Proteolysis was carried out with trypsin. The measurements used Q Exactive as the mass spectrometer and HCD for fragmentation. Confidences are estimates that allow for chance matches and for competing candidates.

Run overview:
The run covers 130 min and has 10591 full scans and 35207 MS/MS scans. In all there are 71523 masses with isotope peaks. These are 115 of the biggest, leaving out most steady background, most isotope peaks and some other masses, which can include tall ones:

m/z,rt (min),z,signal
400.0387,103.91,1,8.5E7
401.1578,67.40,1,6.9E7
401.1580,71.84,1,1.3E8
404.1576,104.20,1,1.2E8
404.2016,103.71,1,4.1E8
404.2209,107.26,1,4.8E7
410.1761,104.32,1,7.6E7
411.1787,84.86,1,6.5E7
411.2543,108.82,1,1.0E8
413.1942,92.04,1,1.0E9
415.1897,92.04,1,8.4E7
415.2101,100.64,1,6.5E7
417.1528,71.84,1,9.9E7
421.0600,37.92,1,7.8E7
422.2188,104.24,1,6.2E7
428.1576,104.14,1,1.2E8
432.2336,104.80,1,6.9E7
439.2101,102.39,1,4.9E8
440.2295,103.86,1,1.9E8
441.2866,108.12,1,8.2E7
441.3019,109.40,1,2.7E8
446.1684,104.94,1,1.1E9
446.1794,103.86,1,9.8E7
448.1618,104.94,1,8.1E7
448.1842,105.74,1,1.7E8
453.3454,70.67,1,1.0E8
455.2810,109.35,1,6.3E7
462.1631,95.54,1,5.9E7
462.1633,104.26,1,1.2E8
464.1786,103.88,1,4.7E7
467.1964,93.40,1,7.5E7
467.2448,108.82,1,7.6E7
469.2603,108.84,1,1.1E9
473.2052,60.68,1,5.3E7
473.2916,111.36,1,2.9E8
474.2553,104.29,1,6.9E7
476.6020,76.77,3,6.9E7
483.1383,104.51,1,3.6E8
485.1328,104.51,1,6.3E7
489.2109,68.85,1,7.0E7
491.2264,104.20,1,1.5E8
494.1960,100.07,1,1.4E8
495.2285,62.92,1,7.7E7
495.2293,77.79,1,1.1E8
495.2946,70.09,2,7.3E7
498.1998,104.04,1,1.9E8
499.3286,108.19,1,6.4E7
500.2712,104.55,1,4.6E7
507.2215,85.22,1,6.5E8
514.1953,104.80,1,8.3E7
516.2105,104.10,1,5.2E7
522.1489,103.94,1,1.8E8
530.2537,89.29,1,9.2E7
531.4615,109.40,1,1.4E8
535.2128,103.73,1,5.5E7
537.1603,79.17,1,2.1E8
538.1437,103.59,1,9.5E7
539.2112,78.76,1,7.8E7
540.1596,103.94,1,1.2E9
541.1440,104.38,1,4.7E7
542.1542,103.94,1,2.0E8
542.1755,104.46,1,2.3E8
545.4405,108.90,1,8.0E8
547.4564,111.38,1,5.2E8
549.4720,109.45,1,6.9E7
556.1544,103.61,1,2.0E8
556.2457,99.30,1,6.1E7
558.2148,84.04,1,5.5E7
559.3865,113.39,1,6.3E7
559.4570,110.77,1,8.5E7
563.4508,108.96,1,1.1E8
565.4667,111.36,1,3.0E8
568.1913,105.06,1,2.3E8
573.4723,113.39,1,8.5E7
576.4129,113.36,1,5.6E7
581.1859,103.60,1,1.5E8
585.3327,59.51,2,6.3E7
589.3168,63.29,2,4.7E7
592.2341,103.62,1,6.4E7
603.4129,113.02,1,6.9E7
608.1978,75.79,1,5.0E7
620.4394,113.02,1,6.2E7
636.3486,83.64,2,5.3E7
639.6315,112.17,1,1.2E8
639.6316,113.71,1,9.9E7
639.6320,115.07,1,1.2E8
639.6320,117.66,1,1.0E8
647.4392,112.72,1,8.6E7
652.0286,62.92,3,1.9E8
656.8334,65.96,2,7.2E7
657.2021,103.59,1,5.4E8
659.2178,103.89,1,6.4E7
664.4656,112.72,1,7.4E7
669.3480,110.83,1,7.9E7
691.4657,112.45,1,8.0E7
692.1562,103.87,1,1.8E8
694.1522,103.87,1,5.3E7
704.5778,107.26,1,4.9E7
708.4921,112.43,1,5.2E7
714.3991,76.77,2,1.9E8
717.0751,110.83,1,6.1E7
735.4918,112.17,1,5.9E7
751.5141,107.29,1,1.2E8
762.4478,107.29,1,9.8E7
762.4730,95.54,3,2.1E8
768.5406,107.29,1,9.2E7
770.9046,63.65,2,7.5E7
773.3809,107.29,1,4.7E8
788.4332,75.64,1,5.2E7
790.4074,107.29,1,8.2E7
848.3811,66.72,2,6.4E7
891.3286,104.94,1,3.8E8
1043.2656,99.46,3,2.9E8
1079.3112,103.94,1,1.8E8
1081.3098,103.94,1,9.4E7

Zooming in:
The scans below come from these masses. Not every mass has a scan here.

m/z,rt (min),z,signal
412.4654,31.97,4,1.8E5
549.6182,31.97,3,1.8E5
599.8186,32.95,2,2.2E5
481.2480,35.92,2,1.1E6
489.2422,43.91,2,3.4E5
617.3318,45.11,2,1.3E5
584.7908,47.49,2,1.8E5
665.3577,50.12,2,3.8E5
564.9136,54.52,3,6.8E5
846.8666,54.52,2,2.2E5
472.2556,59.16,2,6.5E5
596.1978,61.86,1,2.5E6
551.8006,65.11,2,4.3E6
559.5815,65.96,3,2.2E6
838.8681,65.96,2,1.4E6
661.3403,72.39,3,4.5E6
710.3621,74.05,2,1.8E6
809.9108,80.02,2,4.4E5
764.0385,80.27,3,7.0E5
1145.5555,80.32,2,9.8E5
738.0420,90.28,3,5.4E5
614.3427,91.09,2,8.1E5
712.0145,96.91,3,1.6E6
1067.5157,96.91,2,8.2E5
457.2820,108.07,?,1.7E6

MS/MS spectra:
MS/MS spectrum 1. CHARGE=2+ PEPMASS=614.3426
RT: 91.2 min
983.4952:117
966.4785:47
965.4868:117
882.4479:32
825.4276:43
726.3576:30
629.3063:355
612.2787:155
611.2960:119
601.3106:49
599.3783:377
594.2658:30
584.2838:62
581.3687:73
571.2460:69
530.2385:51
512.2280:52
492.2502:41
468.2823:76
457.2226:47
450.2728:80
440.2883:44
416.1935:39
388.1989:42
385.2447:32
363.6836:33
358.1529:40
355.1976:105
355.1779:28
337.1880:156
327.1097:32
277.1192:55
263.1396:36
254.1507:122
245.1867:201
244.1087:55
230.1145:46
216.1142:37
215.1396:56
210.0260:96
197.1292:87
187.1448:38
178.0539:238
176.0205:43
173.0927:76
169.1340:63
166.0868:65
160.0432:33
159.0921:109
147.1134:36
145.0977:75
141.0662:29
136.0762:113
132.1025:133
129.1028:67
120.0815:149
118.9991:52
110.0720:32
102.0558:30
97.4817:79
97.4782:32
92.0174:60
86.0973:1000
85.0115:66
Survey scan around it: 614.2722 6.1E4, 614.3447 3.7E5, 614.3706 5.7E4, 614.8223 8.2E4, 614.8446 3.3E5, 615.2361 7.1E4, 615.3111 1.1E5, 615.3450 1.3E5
ID: TAGWNVPVGTLL
Confidence: almost certain
Ions assigned: imm. L/I = 86.0973, y(6) = 599.3783, b(6) = 629.3063, y(2) = 245.1867, b(6)-NH3 = 612.2787, y(1) = 132.1025, internal-PVG = 254.1507, b(6)-H2O = 611.2960, b(10) = 983.4952, b(10)-H2O = 965.4868, imm. W = 159.0921, internal-PVGT = 355.1976, internal-VP = 197.1292, b(2) = 173.0927, internal-PVGTL = 468.2823, a(2) = 145.0977, y(6)-H2O = 581.3687, internal-VP-CO = 169.1340, internal-TL = 215.1396, internal-GW = 244.1087, b(5)-H2O = 512.2280, b(5) = 530.2385, a(6) = 601.3106, b(10)-NH3 = 966.4785, internal-GWNV = 457.2226, b(3) = 230.1145, b(8) = 825.4276, a(4) = 388.1989, internal-GWN = 358.1529, b(4) = 416.1935, internal-TL-CO = 187.1448, internal-GW-CO = 216.1142, y(4)-H2O = 385.2447, b(9) = 882.4479, b(7) = 726.3576

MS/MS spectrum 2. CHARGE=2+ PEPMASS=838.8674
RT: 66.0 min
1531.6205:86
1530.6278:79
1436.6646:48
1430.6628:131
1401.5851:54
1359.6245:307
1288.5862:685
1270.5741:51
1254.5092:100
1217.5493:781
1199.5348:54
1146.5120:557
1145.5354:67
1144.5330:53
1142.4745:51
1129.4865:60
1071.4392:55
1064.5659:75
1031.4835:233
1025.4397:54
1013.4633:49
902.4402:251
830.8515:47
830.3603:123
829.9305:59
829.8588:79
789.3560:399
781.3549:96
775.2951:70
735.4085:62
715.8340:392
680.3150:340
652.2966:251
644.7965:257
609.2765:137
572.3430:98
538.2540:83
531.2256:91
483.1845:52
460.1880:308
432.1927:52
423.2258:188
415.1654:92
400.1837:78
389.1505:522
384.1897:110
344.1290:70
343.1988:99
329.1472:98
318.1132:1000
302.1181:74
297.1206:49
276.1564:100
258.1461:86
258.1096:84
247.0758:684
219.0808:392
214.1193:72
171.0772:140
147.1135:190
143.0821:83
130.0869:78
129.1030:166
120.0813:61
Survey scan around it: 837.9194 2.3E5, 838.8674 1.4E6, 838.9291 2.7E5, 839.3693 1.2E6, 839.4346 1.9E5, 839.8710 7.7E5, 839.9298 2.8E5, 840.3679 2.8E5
ID: DMAAAADELHNDFEK
Confidence: almost certain
Ions assigned: b(3) = 318.1132, y(10) = 1217.5493, y(11) = 1288.5862, b(2) = 247.0758, y(9) = 1146.5120, b(4) = 389.1505, y(6) = 789.3560, y(13)++ = 715.8340, a(2) = 219.0808, y(12)++ = 680.3150, b(5) = 460.1880, y(12) = 1359.6245, y(11)++ = 644.7965, y(5) = 652.2966, y(7) = 902.4402, y(8) = 1031.4835, y(1) = 147.1135, y(3) = 423.2258, y(1)-H2O = 129.1030, y(10)++ = 609.2765, y(13) = 1430.6628, precursor-NH3++ = 830.3603, y(2) = 276.1564, b(12) = 1254.5092, internal-AAAD = 329.1472, y(14)++ = 781.3549, b(6) = 531.2256, b(14) iso1 = 1531.6205, y(2)-H2O = 258.1461, internal-AAD = 258.1096, y(4) = 538.2540, internal-AA = 143.0821, b(14) = 1530.6278, precursor-H2O++ = 829.8588, y(1)-NH3 = 130.0869, internal-AAA = 214.1193, b(8) = 775.2951, imm. F = 120.0813, y(9)-NH3 = 1129.4865, b(13) = 1401.5851, b(10) = 1025.4397, y(10)-H2O = 1199.5348, a(5) = 432.1927, y(11)-H2O = 1270.5741

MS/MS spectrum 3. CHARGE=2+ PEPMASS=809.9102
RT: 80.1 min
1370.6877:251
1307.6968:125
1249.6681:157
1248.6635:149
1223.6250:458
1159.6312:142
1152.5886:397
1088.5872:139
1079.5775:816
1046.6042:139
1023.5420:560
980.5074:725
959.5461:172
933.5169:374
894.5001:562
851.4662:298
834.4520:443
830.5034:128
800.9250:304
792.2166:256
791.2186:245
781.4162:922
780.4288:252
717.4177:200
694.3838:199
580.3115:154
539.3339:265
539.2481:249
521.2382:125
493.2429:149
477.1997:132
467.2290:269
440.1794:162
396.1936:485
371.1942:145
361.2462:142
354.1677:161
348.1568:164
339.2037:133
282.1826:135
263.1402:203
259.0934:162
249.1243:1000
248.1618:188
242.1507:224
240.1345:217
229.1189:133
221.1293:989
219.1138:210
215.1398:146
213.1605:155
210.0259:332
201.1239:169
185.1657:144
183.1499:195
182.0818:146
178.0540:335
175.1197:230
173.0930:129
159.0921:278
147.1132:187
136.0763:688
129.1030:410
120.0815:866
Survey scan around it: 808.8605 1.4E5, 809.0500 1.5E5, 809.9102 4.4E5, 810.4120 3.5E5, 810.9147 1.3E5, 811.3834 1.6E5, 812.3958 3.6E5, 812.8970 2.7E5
ID: TFFAEEISSM[Oxidation]VLTK
Confidence: almost certain
Ions assigned: b(2) = 249.1243, a(2) = 221.1293, y(7) = 781.4162, imm. F = 120.0815, y(8) = 894.5001, y(9) = 1023.5420, b(3) = 396.1936, y(11) = 1223.6250, y(1)-H2O = 129.1030, y(10) = 1152.5886, b(4) = 467.2290, y(12) = 1370.6877, y(7)-CH4SO = 717.4177, y(6) = 694.3838, y(2) = 248.1618, y(1) = 147.1132, y(9)-CH4SO = 959.5461, internal-FAE = 348.1568, y(11)-CH4SO = 1159.6312, y(3) = 361.2462, y(10)-CH4SO = 1088.5872, internal-FAEE = 477.1997, y(8)-CH4SO = 830.5034

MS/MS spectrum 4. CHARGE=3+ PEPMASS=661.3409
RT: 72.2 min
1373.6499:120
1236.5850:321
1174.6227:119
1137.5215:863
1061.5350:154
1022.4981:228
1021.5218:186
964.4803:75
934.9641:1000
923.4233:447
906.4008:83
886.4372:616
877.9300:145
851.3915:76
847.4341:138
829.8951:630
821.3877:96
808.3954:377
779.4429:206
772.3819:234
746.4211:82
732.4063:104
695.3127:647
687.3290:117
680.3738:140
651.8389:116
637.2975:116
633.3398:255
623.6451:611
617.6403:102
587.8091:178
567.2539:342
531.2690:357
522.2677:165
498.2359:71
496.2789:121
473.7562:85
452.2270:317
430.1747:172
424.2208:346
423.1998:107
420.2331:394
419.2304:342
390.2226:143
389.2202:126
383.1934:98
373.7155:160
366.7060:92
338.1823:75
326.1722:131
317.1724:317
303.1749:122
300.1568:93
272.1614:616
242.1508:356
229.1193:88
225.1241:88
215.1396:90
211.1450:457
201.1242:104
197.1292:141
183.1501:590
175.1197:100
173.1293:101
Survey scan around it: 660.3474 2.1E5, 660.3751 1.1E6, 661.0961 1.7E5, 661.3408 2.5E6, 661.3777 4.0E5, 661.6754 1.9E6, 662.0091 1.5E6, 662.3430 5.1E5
ID: IPIDGLHVDVDIQDNYR
Confidence: almost certain
Ions assigned: y(16)++ = 934.9641, y(9) = 1137.5215, y(5) = 695.3127, y(14)++ = 829.8951, y(15)++ = 886.4372, y(16)+++ = 623.6451, a(2) = 183.1501, b(2) = 211.1450, y(7) = 923.4233, y(6) = 808.3954, internal-IQ = 242.1508, y(4) = 567.2539, y(10) = 1236.5850, y(3) = 452.2270, internal-PIDGLH = 633.3398, y(13)++ = 772.3819, y(8) = 1022.4981, b(11)++ = 587.8091, b(7)++ = 373.7155, y(15)-NH3++ = 877.9300, internal-PID = 326.1722, b(5) = 496.2789, y(11) = 1373.6499, b(11) = 1174.6227, y(11)++ = 687.3290, internal-DGLH = 423.1998, internal-ID-CO = 201.1242, y(1) = 175.1197, internal-PIDG = 383.1934, y(14)-NH3++ = 821.3877, internal-ID = 229.1193, y(7)-NH3 = 906.4008, b(7) = 746.4211, y(2) = 338.1823

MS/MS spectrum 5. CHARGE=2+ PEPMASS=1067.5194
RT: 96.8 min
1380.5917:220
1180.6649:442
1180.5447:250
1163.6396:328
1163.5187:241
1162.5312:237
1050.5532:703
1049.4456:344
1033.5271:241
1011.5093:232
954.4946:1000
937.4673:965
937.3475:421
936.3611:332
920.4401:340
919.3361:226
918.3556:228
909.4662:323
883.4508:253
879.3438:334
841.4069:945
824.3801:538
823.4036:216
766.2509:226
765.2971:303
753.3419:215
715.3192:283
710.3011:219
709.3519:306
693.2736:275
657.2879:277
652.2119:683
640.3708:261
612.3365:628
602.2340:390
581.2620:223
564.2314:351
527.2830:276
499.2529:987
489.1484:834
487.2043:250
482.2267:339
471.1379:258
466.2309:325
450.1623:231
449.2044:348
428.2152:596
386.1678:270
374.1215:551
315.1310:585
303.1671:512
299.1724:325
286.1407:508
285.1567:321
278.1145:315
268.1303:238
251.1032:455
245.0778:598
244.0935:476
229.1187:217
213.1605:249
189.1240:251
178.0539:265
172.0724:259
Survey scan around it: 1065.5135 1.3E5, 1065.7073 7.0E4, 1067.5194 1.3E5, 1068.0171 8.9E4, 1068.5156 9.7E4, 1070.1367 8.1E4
ID: AINEALNDLLIDEEDYNGL
Confidence: almost certain
Ions assigned: b(9) = 954.4946, b(5) = 499.2529, b(9)-NH3 = 937.4673, b(8) = 841.4069, internal-DEED = 489.1484, b(10)-NH3 = 1050.5532, b(6) = 612.3365, internal-DE = 245.0778, b(4) = 428.2152, internal-NEA = 315.1310, internal-DEE = 374.1215, b(8)-NH3 = 824.3801, y(3) = 303.1671, y(3)-NH3 = 286.1407, internal-NE = 244.0935, b(11) = 1180.6649, y(8)-NH3 = 937.3475, y(5)-NH3 = 564.2314, y(4)-NH3 = 449.2044, y(9)-H2O = 1049.4456, b(5)-NH3 = 482.2267, y(8)-H2O = 936.3611, b(11)-NH3 = 1163.6396, y(4) = 466.2309, b(3) = 299.1724, y(3)-H2O = 285.1567, internal-YN = 278.1145, b(7)-NH3 = 709.3519, y(6)-NH3 = 693.2736, internal-NG = 172.0724, y(2) = 189.1240, y(10) = 1180.5447, internal-IDEE = 487.2043, y(10)-NH3 = 1163.5187, y(10)-H2O = 1162.5312, internal-DYNG = 450.1623, y(5) = 581.2620, y(6) = 710.3011, internal-DL = 229.1187, b(8)-H2O = 823.4036

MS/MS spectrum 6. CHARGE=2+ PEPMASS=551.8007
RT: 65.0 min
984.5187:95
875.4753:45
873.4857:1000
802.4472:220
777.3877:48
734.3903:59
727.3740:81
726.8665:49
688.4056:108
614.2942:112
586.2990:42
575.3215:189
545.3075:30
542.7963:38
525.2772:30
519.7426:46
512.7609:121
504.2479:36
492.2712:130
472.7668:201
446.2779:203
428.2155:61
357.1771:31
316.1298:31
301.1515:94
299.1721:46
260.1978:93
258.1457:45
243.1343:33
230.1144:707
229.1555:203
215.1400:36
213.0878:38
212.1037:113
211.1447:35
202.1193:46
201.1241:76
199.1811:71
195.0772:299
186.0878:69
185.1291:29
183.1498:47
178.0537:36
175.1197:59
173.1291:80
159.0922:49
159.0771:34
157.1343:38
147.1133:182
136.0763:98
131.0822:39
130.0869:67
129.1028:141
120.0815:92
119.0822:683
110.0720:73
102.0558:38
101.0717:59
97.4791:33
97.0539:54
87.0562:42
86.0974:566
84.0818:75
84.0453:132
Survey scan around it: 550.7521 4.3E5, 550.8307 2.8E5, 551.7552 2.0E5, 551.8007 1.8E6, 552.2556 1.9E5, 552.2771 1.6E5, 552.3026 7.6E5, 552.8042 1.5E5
ID: TQANIEWLK
Confidence: almost certain
Ions assigned: y(7) = 873.4857, b(2) = 230.1144, imm. L/I = 86.0974, y(6) = 802.4472, y(3) = 446.2779, y(4) = 575.3215, y(1) = 147.1133, y(1)-H2O = 129.1028, imm. E-H2O = 84.0453, y(8)-H2O++ = 492.2712, b(2)-H2O = 212.1037, y(5) = 688.4056, y(8)-NH3 = 984.5187, b(3) = 301.1515, y(2) = 260.1978, imm. K-NH3 = 84.0818, internal-AN = 186.0878, y(1)-NH3 = 130.0869, internal-ANIE = 428.2155, imm. Q = 101.0717, imm. W = 159.0922, a(2) = 202.1193, internal-ANI = 299.1721, imm. N = 87.0562, imm. E = 102.0558, precursor-H2O++ = 542.7963, b(2)-NH3 = 213.0878, internal-IE-CO = 215.1400, internal-IE = 243.1343, internal-NIE = 357.1771, internal-EW = 316.1298

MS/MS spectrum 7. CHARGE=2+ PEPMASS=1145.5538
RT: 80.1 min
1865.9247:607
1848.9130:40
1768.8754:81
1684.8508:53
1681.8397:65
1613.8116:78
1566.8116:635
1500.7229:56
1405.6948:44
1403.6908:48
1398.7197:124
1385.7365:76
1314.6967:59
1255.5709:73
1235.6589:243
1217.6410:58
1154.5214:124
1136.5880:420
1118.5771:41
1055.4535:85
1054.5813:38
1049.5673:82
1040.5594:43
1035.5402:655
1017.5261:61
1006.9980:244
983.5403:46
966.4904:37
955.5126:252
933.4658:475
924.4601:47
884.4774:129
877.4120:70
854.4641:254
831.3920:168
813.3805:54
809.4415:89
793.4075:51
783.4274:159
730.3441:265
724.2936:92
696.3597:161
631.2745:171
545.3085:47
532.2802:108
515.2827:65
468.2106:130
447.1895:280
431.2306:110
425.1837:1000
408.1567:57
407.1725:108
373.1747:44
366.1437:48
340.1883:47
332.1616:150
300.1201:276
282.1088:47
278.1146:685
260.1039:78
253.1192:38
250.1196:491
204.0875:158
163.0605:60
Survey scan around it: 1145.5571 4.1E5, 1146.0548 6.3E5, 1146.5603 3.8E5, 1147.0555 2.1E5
ID: NYFPSDPAYVTPEIKDSLAY
Confidence: almost certain
Ions assigned: b(3) = 425.1837, b(2) = 278.1146, y(9) = 1035.5402, y(14) = 1566.8116, y(17) = 1865.9247, a(2) = 250.1196, y(17)++ = 933.4658, y(10) = 1136.5880, internal-FPSD = 447.1895, internal-PSD = 300.1201, y(18)++ = 1006.9980, y(11) = 1235.6589, internal-PSDPAY = 631.2745, y(6) = 696.3597, internal-FPS = 332.1616, internal-PSDPA = 468.2106, b(10) = 1154.5214, y(12) = 1398.7197, internal-PAYV = 431.2306, b(3)-H2O = 407.1725, internal-PAYVT = 532.2802, b(6) = 724.2936, y(7) = 809.4415, b(9) = 1055.4535, y(16) = 1768.8754, b(2)-H2O = 260.1039, b(11) = 1255.5709, y(15) = 1681.8397, y(9)-H2O = 1017.5261, y(11)-H2O = 1217.6410, b(3)-NH3 = 408.1567, internal-PSD-H2O = 282.1088, internal-PEI = 340.1883, y(17)-H2O++ = 924.4601, y(10)-H2O = 1118.5771, y(17)-NH3 = 1848.9130, y(2) = 253.1192

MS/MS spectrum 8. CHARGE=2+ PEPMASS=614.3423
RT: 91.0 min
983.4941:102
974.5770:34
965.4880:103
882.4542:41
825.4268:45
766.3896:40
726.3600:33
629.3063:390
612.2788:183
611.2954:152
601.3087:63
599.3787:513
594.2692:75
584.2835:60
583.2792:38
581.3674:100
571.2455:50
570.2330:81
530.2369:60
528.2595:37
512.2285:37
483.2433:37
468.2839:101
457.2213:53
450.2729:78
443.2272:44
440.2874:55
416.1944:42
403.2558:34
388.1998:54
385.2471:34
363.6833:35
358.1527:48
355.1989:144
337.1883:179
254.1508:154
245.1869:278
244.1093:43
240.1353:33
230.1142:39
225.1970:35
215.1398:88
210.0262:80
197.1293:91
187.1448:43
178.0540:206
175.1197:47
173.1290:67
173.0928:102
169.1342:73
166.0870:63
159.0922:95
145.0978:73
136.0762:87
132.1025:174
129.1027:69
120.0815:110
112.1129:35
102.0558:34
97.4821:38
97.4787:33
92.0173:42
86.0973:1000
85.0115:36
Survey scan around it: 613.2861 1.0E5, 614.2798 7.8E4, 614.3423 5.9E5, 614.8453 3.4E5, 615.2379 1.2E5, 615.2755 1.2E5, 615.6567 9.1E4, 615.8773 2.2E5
Same precursor as scan 1 and at about the same time. The peaks in common include that scan's b(6), b(7), b(8), b(9), b(10), y(1), y(2) and y(6).
ID: TAGWNVPVGTLL
Confidence: almost certain
Ions assigned: imm. L/I = 86.0973, y(6) = 599.3787, b(6) = 629.3063, y(2) = 245.1869, b(6)-NH3 = 612.2788, y(1) = 132.1025, internal-PVG = 254.1508, b(6)-H2O = 611.2954, internal-PVGT = 355.1989, b(10)-H2O = 965.4880, b(2) = 173.0928, b(10) = 983.4941, internal-PVGTL = 468.2839, y(6)-H2O = 581.3674, imm. W = 159.0922, internal-VP = 197.1293, internal-TL = 215.1398, a(2) = 145.0978, internal-VP-CO = 169.1342, a(6) = 601.3087, b(5) = 530.2369, a(4) = 388.1998, internal-GWNV = 457.2213, internal-GWN = 358.1527, b(8) = 825.4268, internal-GW = 244.1093, internal-TL-CO = 187.1448, b(4) = 416.1944, b(9) = 882.4542, b(3) = 230.1142, b(5)-H2O = 512.2285, y(4)-H2O = 385.2471, y(4) = 403.2558, b(7) = 726.3600

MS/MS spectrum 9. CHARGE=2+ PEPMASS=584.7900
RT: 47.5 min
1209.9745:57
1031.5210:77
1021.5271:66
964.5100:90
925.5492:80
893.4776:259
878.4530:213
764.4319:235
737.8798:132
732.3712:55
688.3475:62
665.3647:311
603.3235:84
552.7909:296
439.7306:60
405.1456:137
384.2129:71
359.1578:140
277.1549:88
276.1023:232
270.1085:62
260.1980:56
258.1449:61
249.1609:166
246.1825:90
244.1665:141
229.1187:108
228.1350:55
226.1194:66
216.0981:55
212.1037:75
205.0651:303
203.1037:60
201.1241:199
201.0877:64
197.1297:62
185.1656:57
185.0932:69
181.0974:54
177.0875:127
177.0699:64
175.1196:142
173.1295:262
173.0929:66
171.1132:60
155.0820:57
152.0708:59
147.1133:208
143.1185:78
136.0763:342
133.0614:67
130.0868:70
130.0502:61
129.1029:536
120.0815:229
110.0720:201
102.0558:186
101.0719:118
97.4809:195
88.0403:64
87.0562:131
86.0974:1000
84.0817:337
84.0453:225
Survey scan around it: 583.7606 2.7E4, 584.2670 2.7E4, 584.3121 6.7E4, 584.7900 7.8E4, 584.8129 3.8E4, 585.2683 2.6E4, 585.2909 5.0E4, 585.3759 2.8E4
ID: M[Oxidation]GAEVYQNLK
Confidence: almost certain
Ions assigned: imm. L/I = 86.0974, y(1)-H2O = 129.1029, imm. Y = 136.0763, imm. K-NH3 = 84.0817, y(5) = 665.3647, b(2) = 205.0651, precursor-CH4SO++ = 552.7909, y(7) = 893.4776, y(6) = 764.4319, b(3) = 276.1023, imm. E-H2O = 84.0453, y(1) = 147.1133, imm. E = 102.0558, b(4) = 405.1456, imm. N = 87.0562, imm. Q = 101.0719, y(8) = 964.5100, b(3)-CH4SO = 212.1037, y(1)-NH3 = 130.0868, y(9) = 1021.5271, a(2) = 177.0699, y(2) = 260.1980

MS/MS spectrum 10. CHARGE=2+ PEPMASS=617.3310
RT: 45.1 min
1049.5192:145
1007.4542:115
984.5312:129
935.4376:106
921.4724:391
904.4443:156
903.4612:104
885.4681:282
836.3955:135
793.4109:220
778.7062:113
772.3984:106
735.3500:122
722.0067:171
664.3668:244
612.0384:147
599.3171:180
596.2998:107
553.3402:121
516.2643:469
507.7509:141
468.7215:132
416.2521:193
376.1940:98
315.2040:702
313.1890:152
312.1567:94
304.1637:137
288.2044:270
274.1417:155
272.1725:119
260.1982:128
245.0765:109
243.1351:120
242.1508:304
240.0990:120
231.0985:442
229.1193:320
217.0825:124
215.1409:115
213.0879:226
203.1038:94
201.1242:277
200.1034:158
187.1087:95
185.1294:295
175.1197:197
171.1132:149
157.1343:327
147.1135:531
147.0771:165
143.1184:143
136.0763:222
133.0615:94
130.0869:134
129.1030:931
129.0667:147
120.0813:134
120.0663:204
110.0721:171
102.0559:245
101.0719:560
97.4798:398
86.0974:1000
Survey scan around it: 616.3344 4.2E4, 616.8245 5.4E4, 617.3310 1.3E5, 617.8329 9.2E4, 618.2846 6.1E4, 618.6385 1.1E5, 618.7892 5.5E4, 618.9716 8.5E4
ID: LAQQETFTPAK
Confidence: highly likely
Ions assigned: imm. L/I = 86.0974, y(1)-H2O = 129.1030, y(3) = 315.2040, imm. Q = 101.0719, y(1) = 147.1135, y(9)-H2O++ = 516.2643, y(8) = 921.4724, a(2) = 157.1343, b(2) = 185.1294, y(2)-NH3 = 201.1242, imm. E = 102.0559, y(6) = 664.3668, y(7) = 793.4109, y(4) = 416.2521, y(8)-NH3 = 904.4443, b(3) = 313.1890, y(1)-NH3 = 130.0869, imm. F = 120.0813, y(8)-H2O = 903.4612

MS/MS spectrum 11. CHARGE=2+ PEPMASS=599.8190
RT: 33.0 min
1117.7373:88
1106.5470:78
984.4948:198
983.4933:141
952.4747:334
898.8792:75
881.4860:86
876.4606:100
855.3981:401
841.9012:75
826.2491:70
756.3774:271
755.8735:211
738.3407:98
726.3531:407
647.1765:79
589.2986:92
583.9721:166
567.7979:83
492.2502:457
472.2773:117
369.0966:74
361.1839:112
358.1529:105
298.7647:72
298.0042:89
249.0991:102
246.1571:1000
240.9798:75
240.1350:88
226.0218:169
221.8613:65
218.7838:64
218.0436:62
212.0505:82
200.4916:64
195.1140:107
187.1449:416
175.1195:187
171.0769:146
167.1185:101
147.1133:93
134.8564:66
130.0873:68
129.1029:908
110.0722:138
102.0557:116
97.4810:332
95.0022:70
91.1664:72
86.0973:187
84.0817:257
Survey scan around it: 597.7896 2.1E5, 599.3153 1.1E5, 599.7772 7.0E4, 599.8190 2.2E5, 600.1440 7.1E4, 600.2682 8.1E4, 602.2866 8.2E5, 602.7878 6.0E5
ID: TIKEHLDDAR as its M+1 isotope
Confidence: almost certain
Ions assigned: y(2) = 246.1571, y(8)++ = 492.2502, a(2) = 187.1449, y(6) = 726.3531, y(7) = 855.3981, b(8) = 952.4747, imm. K-NH3 = 84.0817, y(8) iso1 = 984.4948, y(1) = 175.1195, imm. L/I = 86.0973, y(8) = 983.4933, imm. H = 110.0722, b(4) = 472.2773, imm. E = 102.0557, y(3) = 361.1839, y(5) = 589.2986

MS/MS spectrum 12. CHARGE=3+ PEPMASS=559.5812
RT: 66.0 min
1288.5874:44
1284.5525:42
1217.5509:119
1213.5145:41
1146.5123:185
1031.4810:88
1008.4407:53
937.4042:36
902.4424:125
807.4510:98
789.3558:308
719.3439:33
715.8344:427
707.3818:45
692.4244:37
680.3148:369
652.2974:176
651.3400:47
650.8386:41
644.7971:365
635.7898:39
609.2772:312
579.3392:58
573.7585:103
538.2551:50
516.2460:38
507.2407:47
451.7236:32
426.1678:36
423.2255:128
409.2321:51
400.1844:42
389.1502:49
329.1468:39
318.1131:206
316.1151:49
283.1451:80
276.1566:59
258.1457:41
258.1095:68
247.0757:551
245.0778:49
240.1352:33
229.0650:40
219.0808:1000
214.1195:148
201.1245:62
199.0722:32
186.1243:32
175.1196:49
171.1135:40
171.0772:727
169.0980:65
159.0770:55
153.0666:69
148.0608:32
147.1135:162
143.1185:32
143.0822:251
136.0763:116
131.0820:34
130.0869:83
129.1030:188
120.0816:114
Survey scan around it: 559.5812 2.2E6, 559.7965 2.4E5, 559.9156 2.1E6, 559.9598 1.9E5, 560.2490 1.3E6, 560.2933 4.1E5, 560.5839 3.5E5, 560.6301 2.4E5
The same neutral mass as scan 2, at another charge and at about the same time. Recurring here: scan 2's y(8), y(9), y(10), y(10)++, y(11), y(11)++, y(12)++ and y(13)++.
ID: DMAAAADELHNDFEK
Confidence: almost certain
Ions assigned: a(2) = 219.0808, b(2) = 247.0757, y(13)++ = 715.8344, y(12)++ = 680.3148, y(11)++ = 644.7971, y(10)++ = 609.2772, y(6) = 789.3558, internal-AA = 143.0822, b(3) = 318.1131, y(1)-H2O = 129.1030, y(9) = 1146.5123, y(5) = 652.2974, y(1) = 147.1135, internal-AAA = 214.1195, y(3) = 423.2255, y(7) = 902.4424, y(10) = 1217.5509, imm. F = 120.0816, y(9)++ = 573.7585, y(8) = 1031.4810, y(1)-NH3 = 130.0869, internal-AAD = 258.1095, y(2) = 276.1566, y(4) = 538.2551, internal-DE = 245.0778, b(4) = 389.1502, internal-ADE = 316.1151, y(8)-H2O++ = 507.2407, y(11) = 1288.5874, y(2)-H2O = 258.1457, b(2)-H2O = 229.0650, internal-AAAD = 329.1468, y(11)-H2O++ = 635.7898, y(8)++ = 516.2460, y(7)++ = 451.7236

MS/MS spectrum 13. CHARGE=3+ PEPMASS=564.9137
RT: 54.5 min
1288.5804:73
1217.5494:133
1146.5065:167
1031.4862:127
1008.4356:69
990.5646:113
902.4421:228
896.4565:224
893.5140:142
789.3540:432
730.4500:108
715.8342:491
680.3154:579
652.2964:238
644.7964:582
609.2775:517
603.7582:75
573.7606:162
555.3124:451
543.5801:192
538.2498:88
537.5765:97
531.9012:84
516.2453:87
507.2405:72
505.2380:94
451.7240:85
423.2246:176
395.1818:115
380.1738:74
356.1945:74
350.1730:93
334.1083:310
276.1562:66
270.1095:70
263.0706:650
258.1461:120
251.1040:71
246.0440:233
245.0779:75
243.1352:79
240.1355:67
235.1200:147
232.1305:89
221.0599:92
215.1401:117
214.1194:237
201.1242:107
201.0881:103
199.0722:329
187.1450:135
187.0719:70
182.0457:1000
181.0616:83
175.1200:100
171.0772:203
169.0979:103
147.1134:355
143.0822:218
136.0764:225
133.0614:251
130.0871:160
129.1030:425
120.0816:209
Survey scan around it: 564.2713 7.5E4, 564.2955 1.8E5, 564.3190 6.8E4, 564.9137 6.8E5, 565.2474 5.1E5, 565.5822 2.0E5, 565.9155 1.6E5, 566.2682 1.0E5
Compared with scan 12, the neutral mass is about 16.00 Da heavier. Shared peaks include that scan's y(9), y(9)++, y(10), y(10)++, y(11), y(11)++, y(12)++ and y(13)++. Shifted by that mass: scan 12's b(2) to 263.0706, b(3) to 334.1083.
ID: DM[Oxidation]AAAADELHNDFEK
Confidence: almost certain
Ions assigned: b(2) = 263.0706, y(11)++ = 644.7964, y(12)++ = 680.3154, y(10)++ = 609.2775, y(13)++ = 715.8342, y(6) = 789.3540, y(1)-H2O = 129.1030, y(1) = 147.1134, b(2)-CH4SO = 199.0722, b(3) = 334.1083, y(5) = 652.2964, internal-AAA = 214.1194, y(7) = 902.4421, internal-AA = 143.0822, imm. F = 120.0816, precursor-CH4SO+++ = 543.5801, y(3) = 423.2246, y(9) = 1146.5065, y(9)++ = 573.7606, y(1)-NH3 = 130.0871, y(10) = 1217.5494, y(8) = 1031.4862, y(2)-H2O = 258.1461, internal-EL-CO = 215.1401, y(6)++ = 395.1818, y(4) = 538.2498, y(8)++ = 516.2453, y(7)++ = 451.7240, internal-EL = 243.1352, internal-DE = 245.0779, y(11) = 1288.5804, y(8)-H2O++ = 507.2405, internal-AD = 187.0719, b(3)-CH4SO = 270.1095, y(2) = 276.1562

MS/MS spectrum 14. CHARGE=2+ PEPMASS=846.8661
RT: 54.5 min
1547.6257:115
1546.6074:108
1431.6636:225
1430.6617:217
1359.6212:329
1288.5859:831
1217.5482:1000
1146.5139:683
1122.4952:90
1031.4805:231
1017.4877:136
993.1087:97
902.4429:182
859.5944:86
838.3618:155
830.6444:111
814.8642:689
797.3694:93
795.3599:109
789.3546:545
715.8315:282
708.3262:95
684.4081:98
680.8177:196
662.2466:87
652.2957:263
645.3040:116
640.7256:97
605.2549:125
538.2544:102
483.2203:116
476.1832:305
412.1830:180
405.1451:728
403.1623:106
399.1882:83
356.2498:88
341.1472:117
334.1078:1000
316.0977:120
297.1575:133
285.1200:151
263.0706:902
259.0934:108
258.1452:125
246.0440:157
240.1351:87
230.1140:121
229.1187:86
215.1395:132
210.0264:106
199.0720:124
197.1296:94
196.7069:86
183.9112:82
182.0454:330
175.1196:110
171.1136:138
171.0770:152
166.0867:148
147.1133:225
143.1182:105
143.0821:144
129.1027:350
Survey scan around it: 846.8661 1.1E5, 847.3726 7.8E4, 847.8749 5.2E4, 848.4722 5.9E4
Same neutral mass as scan 13, in a different charge state and at about the same time. Recurring here: that scan's y(5), y(6), y(7), y(8), y(9), y(10), y(11) and y(13)++.
ID: DM[Oxidation]AAAADELHNDFEK
Confidence: almost certain
Ions assigned: b(3) = 334.1078, y(10) = 1217.5482, b(2) = 263.0706, y(11) = 1288.5859, b(4) = 405.1451, precursor-CH4SO++ = 814.8642, y(9) = 1146.5139, y(6) = 789.3546, y(1)-H2O = 129.1027, y(12) = 1359.6212, b(5) = 476.1832, y(13)++ = 715.8315, y(5) = 652.2957, y(8) = 1031.4805, y(13) iso1 = 1431.6636, y(1) = 147.1133, y(13) = 1430.6617, y(7) = 902.4429, b(5)-CH4SO = 412.1830, internal-AA = 143.0821, y(2)-H2O = 258.1452, b(2)-CH4SO = 199.0720, b(3)-H2O = 316.0977, b(4)-CH4SO = 341.1472, b(6)-CH4SO = 483.2203, b(14) = 1546.6074, y(4) = 538.2544, b(7) = 662.2466

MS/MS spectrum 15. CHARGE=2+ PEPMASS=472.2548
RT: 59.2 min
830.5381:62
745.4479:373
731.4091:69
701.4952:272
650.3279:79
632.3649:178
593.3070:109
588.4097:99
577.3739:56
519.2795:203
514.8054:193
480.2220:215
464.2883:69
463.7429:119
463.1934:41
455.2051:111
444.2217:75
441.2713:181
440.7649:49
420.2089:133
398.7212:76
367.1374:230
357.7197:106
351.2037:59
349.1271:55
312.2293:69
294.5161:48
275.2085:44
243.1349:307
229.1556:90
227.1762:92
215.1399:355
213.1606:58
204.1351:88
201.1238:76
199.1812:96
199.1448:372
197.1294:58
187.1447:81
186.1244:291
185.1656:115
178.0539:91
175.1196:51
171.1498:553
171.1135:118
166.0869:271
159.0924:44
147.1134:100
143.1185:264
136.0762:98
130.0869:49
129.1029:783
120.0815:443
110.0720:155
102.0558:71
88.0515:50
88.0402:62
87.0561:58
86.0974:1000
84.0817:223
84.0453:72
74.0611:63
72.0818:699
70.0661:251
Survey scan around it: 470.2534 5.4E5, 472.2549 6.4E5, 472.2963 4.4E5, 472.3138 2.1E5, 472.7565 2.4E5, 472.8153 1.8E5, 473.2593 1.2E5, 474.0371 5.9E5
ID: DNHLLGKF
Confidence: highly likely
Ions assigned: imm. L/I = 86.0974, imm. F = 120.0815, y(1) = 166.0869, b(3) = 367.1374, imm. K-NH3 = 84.0817, b(4) = 480.2220, imm. H = 110.0720, precursor-NH3++ = 463.7429, b(5) = 593.3070, y(6)++ = 357.7197, b(6) = 650.3279, y(4) = 464.2883, a(1) = 88.0402, y(3) = 351.2037, imm. N = 87.0561, y(5) = 577.3739, b(3)-H2O = 349.1271, b(4)-NH3 = 463.1934

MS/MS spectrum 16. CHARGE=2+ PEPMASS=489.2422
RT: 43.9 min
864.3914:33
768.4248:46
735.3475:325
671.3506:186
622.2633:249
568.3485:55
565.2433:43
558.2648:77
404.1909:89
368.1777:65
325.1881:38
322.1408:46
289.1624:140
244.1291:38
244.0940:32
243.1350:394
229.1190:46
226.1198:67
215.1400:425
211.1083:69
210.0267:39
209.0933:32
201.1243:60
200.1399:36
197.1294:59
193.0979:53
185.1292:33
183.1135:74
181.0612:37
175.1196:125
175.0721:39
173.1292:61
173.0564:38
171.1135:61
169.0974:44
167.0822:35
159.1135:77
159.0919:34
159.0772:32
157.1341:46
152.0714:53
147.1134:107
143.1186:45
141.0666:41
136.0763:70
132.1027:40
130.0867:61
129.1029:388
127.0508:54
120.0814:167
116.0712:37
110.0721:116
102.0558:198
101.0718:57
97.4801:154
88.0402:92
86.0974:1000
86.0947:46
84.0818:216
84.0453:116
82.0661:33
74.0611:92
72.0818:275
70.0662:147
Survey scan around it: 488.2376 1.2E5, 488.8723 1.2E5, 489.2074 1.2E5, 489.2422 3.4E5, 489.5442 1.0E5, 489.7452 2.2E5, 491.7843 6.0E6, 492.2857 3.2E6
ID: LELGGM[Oxidation]GER
Confidence: almost certain
Ions assigned: imm. L/I = 86.0974, a(2) = 215.1400, b(2) = 243.1350, y(7) = 735.3475, y(6) = 622.2633, imm. E = 102.0558, y(7)-CH4SO = 671.3506, y(1) = 175.1196, imm. E-H2O = 84.0453, y(6)-CH4SO = 558.2648, y(7)++ = 368.1777, y(5) = 565.2433, y(8) = 864.3914

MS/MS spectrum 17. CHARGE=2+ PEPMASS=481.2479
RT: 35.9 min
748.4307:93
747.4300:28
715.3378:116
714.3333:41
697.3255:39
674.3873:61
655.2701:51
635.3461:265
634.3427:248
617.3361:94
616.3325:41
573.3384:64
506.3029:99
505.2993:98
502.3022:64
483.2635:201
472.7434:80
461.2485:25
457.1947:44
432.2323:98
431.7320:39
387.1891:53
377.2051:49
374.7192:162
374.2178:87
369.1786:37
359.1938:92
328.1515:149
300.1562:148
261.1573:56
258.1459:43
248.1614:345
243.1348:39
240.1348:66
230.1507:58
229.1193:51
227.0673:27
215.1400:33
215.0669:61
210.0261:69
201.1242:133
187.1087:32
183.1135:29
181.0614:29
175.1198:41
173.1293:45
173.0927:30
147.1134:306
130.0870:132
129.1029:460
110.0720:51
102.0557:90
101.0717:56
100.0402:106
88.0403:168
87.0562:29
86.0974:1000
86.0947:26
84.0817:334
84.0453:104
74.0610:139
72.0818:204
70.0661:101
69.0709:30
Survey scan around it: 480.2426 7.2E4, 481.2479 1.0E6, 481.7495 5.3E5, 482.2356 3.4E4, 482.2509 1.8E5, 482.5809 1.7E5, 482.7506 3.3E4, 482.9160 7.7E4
ID: [Acetyl]-GDIEKETK
Confidence: almost certain
Ions assigned: imm. L/I = 86.0974, y(1)-H2O = 129.1029, y(2) = 248.1614, imm. K-NH3 = 84.0817, y(1) = 147.1134, y(5) = 634.3427, imm. D = 88.0403, b(3) = 328.1515, a(3) = 300.1562, imm. T = 74.0610, internal-DI-CO = 201.1242, y(1)-NH3 = 130.0870, b(1) = 100.0402, imm. E-H2O = 84.0453, y(4) = 505.2993, y(3)-H2O = 359.1938, imm. E = 102.0557, y(6)++ = 374.2178, internal-EK-H2O = 240.1348, b(2) = 215.0669, y(2)-H2O = 230.1507, internal-EKE = 387.1891, internal-DI = 229.1193, y(3) = 377.2051, b(4) = 457.1947, internal-EK = 258.1459, b(6) = 714.3333, y(5)-H2O = 616.3325, y(7)++ = 431.7320, internal-IE = 243.1348, internal-EKE-H2O = 369.1786, internal-IE-CO = 215.1400, y(6) = 747.4300

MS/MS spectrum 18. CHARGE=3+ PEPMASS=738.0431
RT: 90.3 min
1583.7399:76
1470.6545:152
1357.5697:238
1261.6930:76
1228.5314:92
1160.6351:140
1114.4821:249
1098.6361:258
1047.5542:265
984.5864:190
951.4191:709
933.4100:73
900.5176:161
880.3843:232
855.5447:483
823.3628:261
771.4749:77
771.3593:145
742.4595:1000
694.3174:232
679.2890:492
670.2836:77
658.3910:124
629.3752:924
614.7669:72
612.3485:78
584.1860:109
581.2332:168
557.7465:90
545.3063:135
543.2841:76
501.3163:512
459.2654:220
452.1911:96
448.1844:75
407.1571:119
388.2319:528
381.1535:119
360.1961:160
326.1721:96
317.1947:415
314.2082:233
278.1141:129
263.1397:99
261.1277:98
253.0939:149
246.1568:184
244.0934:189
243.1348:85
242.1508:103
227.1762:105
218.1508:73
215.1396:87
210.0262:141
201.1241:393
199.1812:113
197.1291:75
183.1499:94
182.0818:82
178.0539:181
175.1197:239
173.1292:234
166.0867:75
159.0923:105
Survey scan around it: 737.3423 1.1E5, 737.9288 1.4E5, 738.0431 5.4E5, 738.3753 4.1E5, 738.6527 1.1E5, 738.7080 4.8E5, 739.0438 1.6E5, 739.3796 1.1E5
ID: DHQAELEGAYNELLQLAAAR
Confidence: almost certain
Ions assigned: y(7) = 742.4595, y(6) = 629.3752, b(9) = 951.4191, y(4) = 388.2319, y(5) = 501.3163, b(12)++ = 679.2890, y(8) = 855.5447, y(3) = 317.1947, b(7) = 823.3628, y(10) = 1098.6361, b(10) = 1114.4821, y(1) = 175.1197, b(12) = 1357.5697, b(6) = 694.3174, b(8) = 880.3843, y(9) = 984.5864, internal-NE = 244.0934, y(2) = 246.1568, b(5) = 581.2332, b(13) = 1470.6545, b(2) = 253.0939, internal-YN = 278.1141, b(3) = 381.1535, internal-YNE = 407.1571, internal-LL-CO = 199.1812, internal-LL = 227.1762, internal-LQ = 242.1508, b(4) = 452.1911, b(11) = 1228.5314, b(10)++ = 557.7465, internal-EL-CO = 215.1396, internal-EL = 243.1348, y(6)-NH3 = 612.3485, b(12)-H2O++ = 670.2836, y(11) = 1261.6930, b(14) = 1583.7399, b(9)-H2O = 933.4100, b(11)++ = 614.7669

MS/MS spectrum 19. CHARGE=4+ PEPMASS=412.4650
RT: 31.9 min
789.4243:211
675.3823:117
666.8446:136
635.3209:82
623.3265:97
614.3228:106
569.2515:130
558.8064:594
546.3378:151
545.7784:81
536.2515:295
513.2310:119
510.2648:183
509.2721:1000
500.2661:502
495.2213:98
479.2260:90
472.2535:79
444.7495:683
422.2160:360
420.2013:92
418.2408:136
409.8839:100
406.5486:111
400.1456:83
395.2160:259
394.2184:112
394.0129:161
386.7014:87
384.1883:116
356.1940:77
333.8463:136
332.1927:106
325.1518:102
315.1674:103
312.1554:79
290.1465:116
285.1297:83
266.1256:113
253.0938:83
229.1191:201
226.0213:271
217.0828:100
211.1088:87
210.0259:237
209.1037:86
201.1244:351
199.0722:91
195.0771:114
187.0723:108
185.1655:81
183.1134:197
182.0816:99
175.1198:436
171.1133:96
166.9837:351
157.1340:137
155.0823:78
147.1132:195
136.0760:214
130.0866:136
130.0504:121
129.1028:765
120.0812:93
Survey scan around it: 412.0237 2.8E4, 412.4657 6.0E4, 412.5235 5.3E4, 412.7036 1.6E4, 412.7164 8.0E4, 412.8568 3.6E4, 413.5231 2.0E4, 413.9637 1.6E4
ID: IGGSSEVEVNEKKDR
Confidence: almost certain
Ions assigned: y(8)++ = 509.2721, y(7)++ = 444.7495, y(9)++ = 558.8064, y(8)-H2O++ = 500.2661, y(1) = 175.1198, internal-EV-CO = 201.1244, y(6)++ = 395.2160, y(6) = 789.4243, internal-EV = 229.1191, y(4) = 546.3378, y(3) = 418.2408, y(11)++ = 666.8446, b(6)-H2O = 513.2310, y(5) = 675.3823, y(2) = 290.1465, b(5)-H2O = 384.1883, y(10)-H2O++ = 614.3228, b(4) = 315.1674, internal-SE = 217.0828, y(10)++ = 623.3265, b(2) = 171.1133, internal-SE-H2O = 199.0722, y(6)-NH3++ = 386.7014, internal-EV-H2O = 211.1088

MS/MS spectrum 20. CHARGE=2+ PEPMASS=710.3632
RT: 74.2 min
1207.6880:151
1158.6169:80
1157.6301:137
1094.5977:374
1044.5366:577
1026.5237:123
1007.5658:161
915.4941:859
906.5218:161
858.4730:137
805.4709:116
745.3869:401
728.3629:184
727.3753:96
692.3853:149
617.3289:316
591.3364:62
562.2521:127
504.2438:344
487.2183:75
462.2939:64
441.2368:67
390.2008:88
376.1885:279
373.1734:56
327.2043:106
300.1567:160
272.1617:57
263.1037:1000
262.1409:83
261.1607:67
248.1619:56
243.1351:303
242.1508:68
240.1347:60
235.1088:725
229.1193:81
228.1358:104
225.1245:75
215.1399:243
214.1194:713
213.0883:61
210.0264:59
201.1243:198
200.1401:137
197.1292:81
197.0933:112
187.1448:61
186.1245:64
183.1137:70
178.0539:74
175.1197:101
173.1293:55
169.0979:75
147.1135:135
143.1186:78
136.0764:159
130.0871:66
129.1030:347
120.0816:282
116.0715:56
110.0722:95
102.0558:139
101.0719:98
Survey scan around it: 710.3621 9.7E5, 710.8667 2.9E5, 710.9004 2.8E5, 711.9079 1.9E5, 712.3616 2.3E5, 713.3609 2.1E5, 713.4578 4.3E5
ID: DFLEGIQLNQDK
Confidence: almost certain
Ions assigned: b(2) = 263.1037, y(8) = 915.4941, a(2) = 235.1088, y(9) = 1044.5366, y(6) = 745.3869, y(1)-H2O = 129.1030, y(4) = 504.2438, y(5) = 617.3289, internal-LE = 243.1351, imm. F = 120.0816, b(3) = 376.1885, internal-LE-CO = 215.1399, y(6)-NH3 = 728.3629, internal-LEG = 300.1567, imm. E = 102.0558, internal-LN-CO = 200.1401, y(7) = 858.4730, y(10) = 1157.6301, y(1) = 147.1135, b(5) = 562.2521, y(9)-H2O = 1026.5237, internal-LN = 228.1358, imm. Q = 101.0719, y(6)-H2O = 727.3753, y(3) = 390.2008, y(2) = 262.1409, b(4)-H2O = 487.2183, internal-LE-H2O = 225.1245, internal-IQ = 242.1508, internal-FL = 261.1607, y(1)-NH3 = 130.0871, y(3)-NH3 = 373.1734

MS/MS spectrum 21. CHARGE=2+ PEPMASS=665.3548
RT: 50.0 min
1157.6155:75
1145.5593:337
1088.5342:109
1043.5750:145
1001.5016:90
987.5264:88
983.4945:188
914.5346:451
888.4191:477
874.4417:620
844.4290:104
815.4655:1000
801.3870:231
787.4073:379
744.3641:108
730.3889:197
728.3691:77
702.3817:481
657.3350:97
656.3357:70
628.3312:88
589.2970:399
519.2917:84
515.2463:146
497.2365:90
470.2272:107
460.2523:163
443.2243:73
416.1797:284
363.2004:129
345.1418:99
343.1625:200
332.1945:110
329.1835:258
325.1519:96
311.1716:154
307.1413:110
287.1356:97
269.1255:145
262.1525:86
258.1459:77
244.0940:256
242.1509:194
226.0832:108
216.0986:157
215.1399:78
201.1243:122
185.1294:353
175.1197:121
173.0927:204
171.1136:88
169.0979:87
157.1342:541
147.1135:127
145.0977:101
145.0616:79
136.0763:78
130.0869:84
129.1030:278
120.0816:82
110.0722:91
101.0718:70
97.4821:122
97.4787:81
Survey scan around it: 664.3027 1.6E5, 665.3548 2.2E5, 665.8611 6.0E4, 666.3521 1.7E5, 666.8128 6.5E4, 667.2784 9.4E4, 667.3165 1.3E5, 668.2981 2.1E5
ID: ATNEVLLEQNAK
Confidence: almost certain
Ions assigned: y(7) = 815.4655, y(6) = 702.3817, y(8) = 914.5346, y(5) = 589.2970, b(4) = 416.1797, y(1)-H2O = 129.1030, b(2) = 173.0927, internal-NEV = 343.1625, y(4) = 460.2523, b(5) = 515.2463, b(3)-H2O = 269.1255, y(9) = 1043.5750, y(1) = 147.1135, y(2)-NH3 = 201.1243, y(3) = 332.1945, a(2) = 145.0977, internal-TNE = 345.1418, b(3) = 287.1356, internal-NEV-H2O = 325.1519, b(5)-H2O = 497.2365, b(6) = 628.3312, y(1)-NH3 = 130.0869, y(10) = 1157.6155, y(4)-NH3 = 443.2243, imm. Q = 101.0718

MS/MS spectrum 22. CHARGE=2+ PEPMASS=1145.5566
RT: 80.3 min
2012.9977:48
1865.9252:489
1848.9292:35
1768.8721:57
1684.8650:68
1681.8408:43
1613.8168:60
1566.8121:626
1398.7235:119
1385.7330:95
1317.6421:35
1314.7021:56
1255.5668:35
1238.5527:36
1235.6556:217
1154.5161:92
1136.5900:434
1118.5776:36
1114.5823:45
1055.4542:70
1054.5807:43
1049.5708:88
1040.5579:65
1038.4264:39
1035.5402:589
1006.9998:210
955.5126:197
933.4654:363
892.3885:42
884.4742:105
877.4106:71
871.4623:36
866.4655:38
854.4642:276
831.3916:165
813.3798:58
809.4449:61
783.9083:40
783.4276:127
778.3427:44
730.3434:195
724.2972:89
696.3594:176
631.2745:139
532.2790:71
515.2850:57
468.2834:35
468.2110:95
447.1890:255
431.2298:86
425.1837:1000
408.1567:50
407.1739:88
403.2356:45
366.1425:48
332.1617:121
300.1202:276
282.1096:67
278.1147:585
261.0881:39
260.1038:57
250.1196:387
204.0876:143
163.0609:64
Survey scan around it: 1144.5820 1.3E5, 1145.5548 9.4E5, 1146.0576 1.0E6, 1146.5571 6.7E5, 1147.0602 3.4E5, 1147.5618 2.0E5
The same precursor as scan 7 and at about the same time. The peaks in common include that scan's y(11), y(12), y(14), y(15), y(16), y(17), y(17)++ and y(18)++.
ID: NYFPSDPAYVTPEIKDSLAY
Confidence: almost certain
Ions assigned: b(3) = 425.1837, y(14) = 1566.8121, y(9) = 1035.5402, b(2) = 278.1147, y(17) = 1865.9252, y(10) = 1136.5900, a(2) = 250.1196, y(17)++ = 933.4654, internal-PSD = 300.1202, internal-FPSD = 447.1890, y(11) = 1235.6556, y(18)++ = 1006.9998, y(6) = 696.3594, internal-PSDPAY = 631.2745, internal-FPS = 332.1617, y(12) = 1398.7235, internal-PSDPA = 468.2110, b(10) = 1154.5161, b(6) = 724.2972, b(3)-H2O = 407.1739, internal-PAYV = 431.2298, internal-PAYVT = 532.2790, b(9) = 1055.4542, internal-PSD-H2O = 282.1096, y(7) = 809.4449, y(16) = 1768.8721, b(2)-H2O = 260.1038, b(3)-NH3 = 408.1567, y(18) = 2012.9977, y(15) = 1681.8408, b(8) = 892.3885, y(14)++ = 783.9083, b(9)-NH3 = 1038.4264, b(2)-NH3 = 261.0881, b(11)-NH3 = 1238.5527, y(10)-H2O = 1118.5776, b(11) = 1255.5668, internal-PEIK = 468.2834

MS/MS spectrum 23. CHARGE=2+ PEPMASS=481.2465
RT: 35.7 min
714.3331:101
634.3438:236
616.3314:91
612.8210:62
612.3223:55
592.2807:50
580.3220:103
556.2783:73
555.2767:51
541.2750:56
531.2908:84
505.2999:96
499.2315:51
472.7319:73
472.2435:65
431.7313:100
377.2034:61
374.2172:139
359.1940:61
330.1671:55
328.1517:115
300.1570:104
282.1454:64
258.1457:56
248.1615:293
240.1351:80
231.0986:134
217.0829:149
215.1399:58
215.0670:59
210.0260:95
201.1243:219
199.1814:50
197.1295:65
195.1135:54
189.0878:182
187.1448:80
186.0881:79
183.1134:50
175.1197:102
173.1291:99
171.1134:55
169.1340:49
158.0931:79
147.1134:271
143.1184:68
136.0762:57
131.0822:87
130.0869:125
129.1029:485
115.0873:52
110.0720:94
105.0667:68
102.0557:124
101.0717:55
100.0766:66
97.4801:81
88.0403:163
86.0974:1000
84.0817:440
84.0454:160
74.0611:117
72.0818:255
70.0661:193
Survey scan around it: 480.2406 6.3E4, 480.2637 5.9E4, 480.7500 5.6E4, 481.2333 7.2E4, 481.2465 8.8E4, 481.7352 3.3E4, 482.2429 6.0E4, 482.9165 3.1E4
Same precursor as scan 17 and at about the same time. Shared peaks include that scan's b(6), y(1), y(2), y(3), y(4), y(5), y(6)++ and y(7)++.
ID: [Acetyl]-GDIEKETK
Confidence: almost certain
Ions assigned: imm. L/I = 86.0974, y(1)-H2O = 129.1029, imm. K-NH3 = 84.0817, y(2) = 248.1615, y(1) = 147.1134, y(5) = 634.3438, imm. D = 88.0403, imm. E-H2O = 84.0454, y(6)++ = 374.2172, y(1)-NH3 = 130.0869, imm. E = 102.0557, imm. T = 74.0611, b(3) = 328.1517, a(3) = 300.1570, b(6) = 714.3331, y(7)++ = 431.7313, y(4) = 505.2999, y(5)-H2O = 616.3314, precursor-NH3++ = 472.7319, precursor-H2O++ = 472.2435, y(3)-H2O = 359.1940, y(3) = 377.2034, b(2) = 215.0670

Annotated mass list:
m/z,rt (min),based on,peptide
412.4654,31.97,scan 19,IGGSSEVEVNEKKDR
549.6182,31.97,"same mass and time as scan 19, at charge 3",IGGSSEVEVNEKKDR
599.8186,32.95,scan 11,TIKEHLDDAR as its M+1 isotope
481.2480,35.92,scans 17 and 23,[Acetyl]-GDIEKETK
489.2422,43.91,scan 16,LELGGM[Oxidation]GER
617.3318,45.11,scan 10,LAQQETFTPAK
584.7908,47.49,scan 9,M[Oxidation]GAEVYQNLK
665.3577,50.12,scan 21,ATNEVLLEQNAK
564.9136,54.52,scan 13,DM[Oxidation]AAAADELHNDFEK
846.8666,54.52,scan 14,DM[Oxidation]AAAADELHNDFEK
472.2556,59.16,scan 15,DNHLLGKF
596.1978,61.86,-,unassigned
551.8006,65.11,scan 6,TQANIEWLK
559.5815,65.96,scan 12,DMAAAADELHNDFEK
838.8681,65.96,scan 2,DMAAAADELHNDFEK
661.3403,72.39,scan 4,IPIDGLHVDVDIQDNYR
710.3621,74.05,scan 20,DFLEGIQLNQDK
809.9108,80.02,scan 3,TFFAEEISSM[Oxidation]VLTK
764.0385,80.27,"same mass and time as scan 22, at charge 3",NYFPSDPAYVTPEIKDSLAY
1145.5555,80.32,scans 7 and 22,NYFPSDPAYVTPEIKDSLAY
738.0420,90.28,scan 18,DHQAELEGAYNELLQLAAAR
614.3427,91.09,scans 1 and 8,TAGWNVPVGTLL
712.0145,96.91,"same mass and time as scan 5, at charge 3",AINEALNDLLIDEEDYNGL
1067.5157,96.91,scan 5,AINEALNDLLIDEEDYNGL
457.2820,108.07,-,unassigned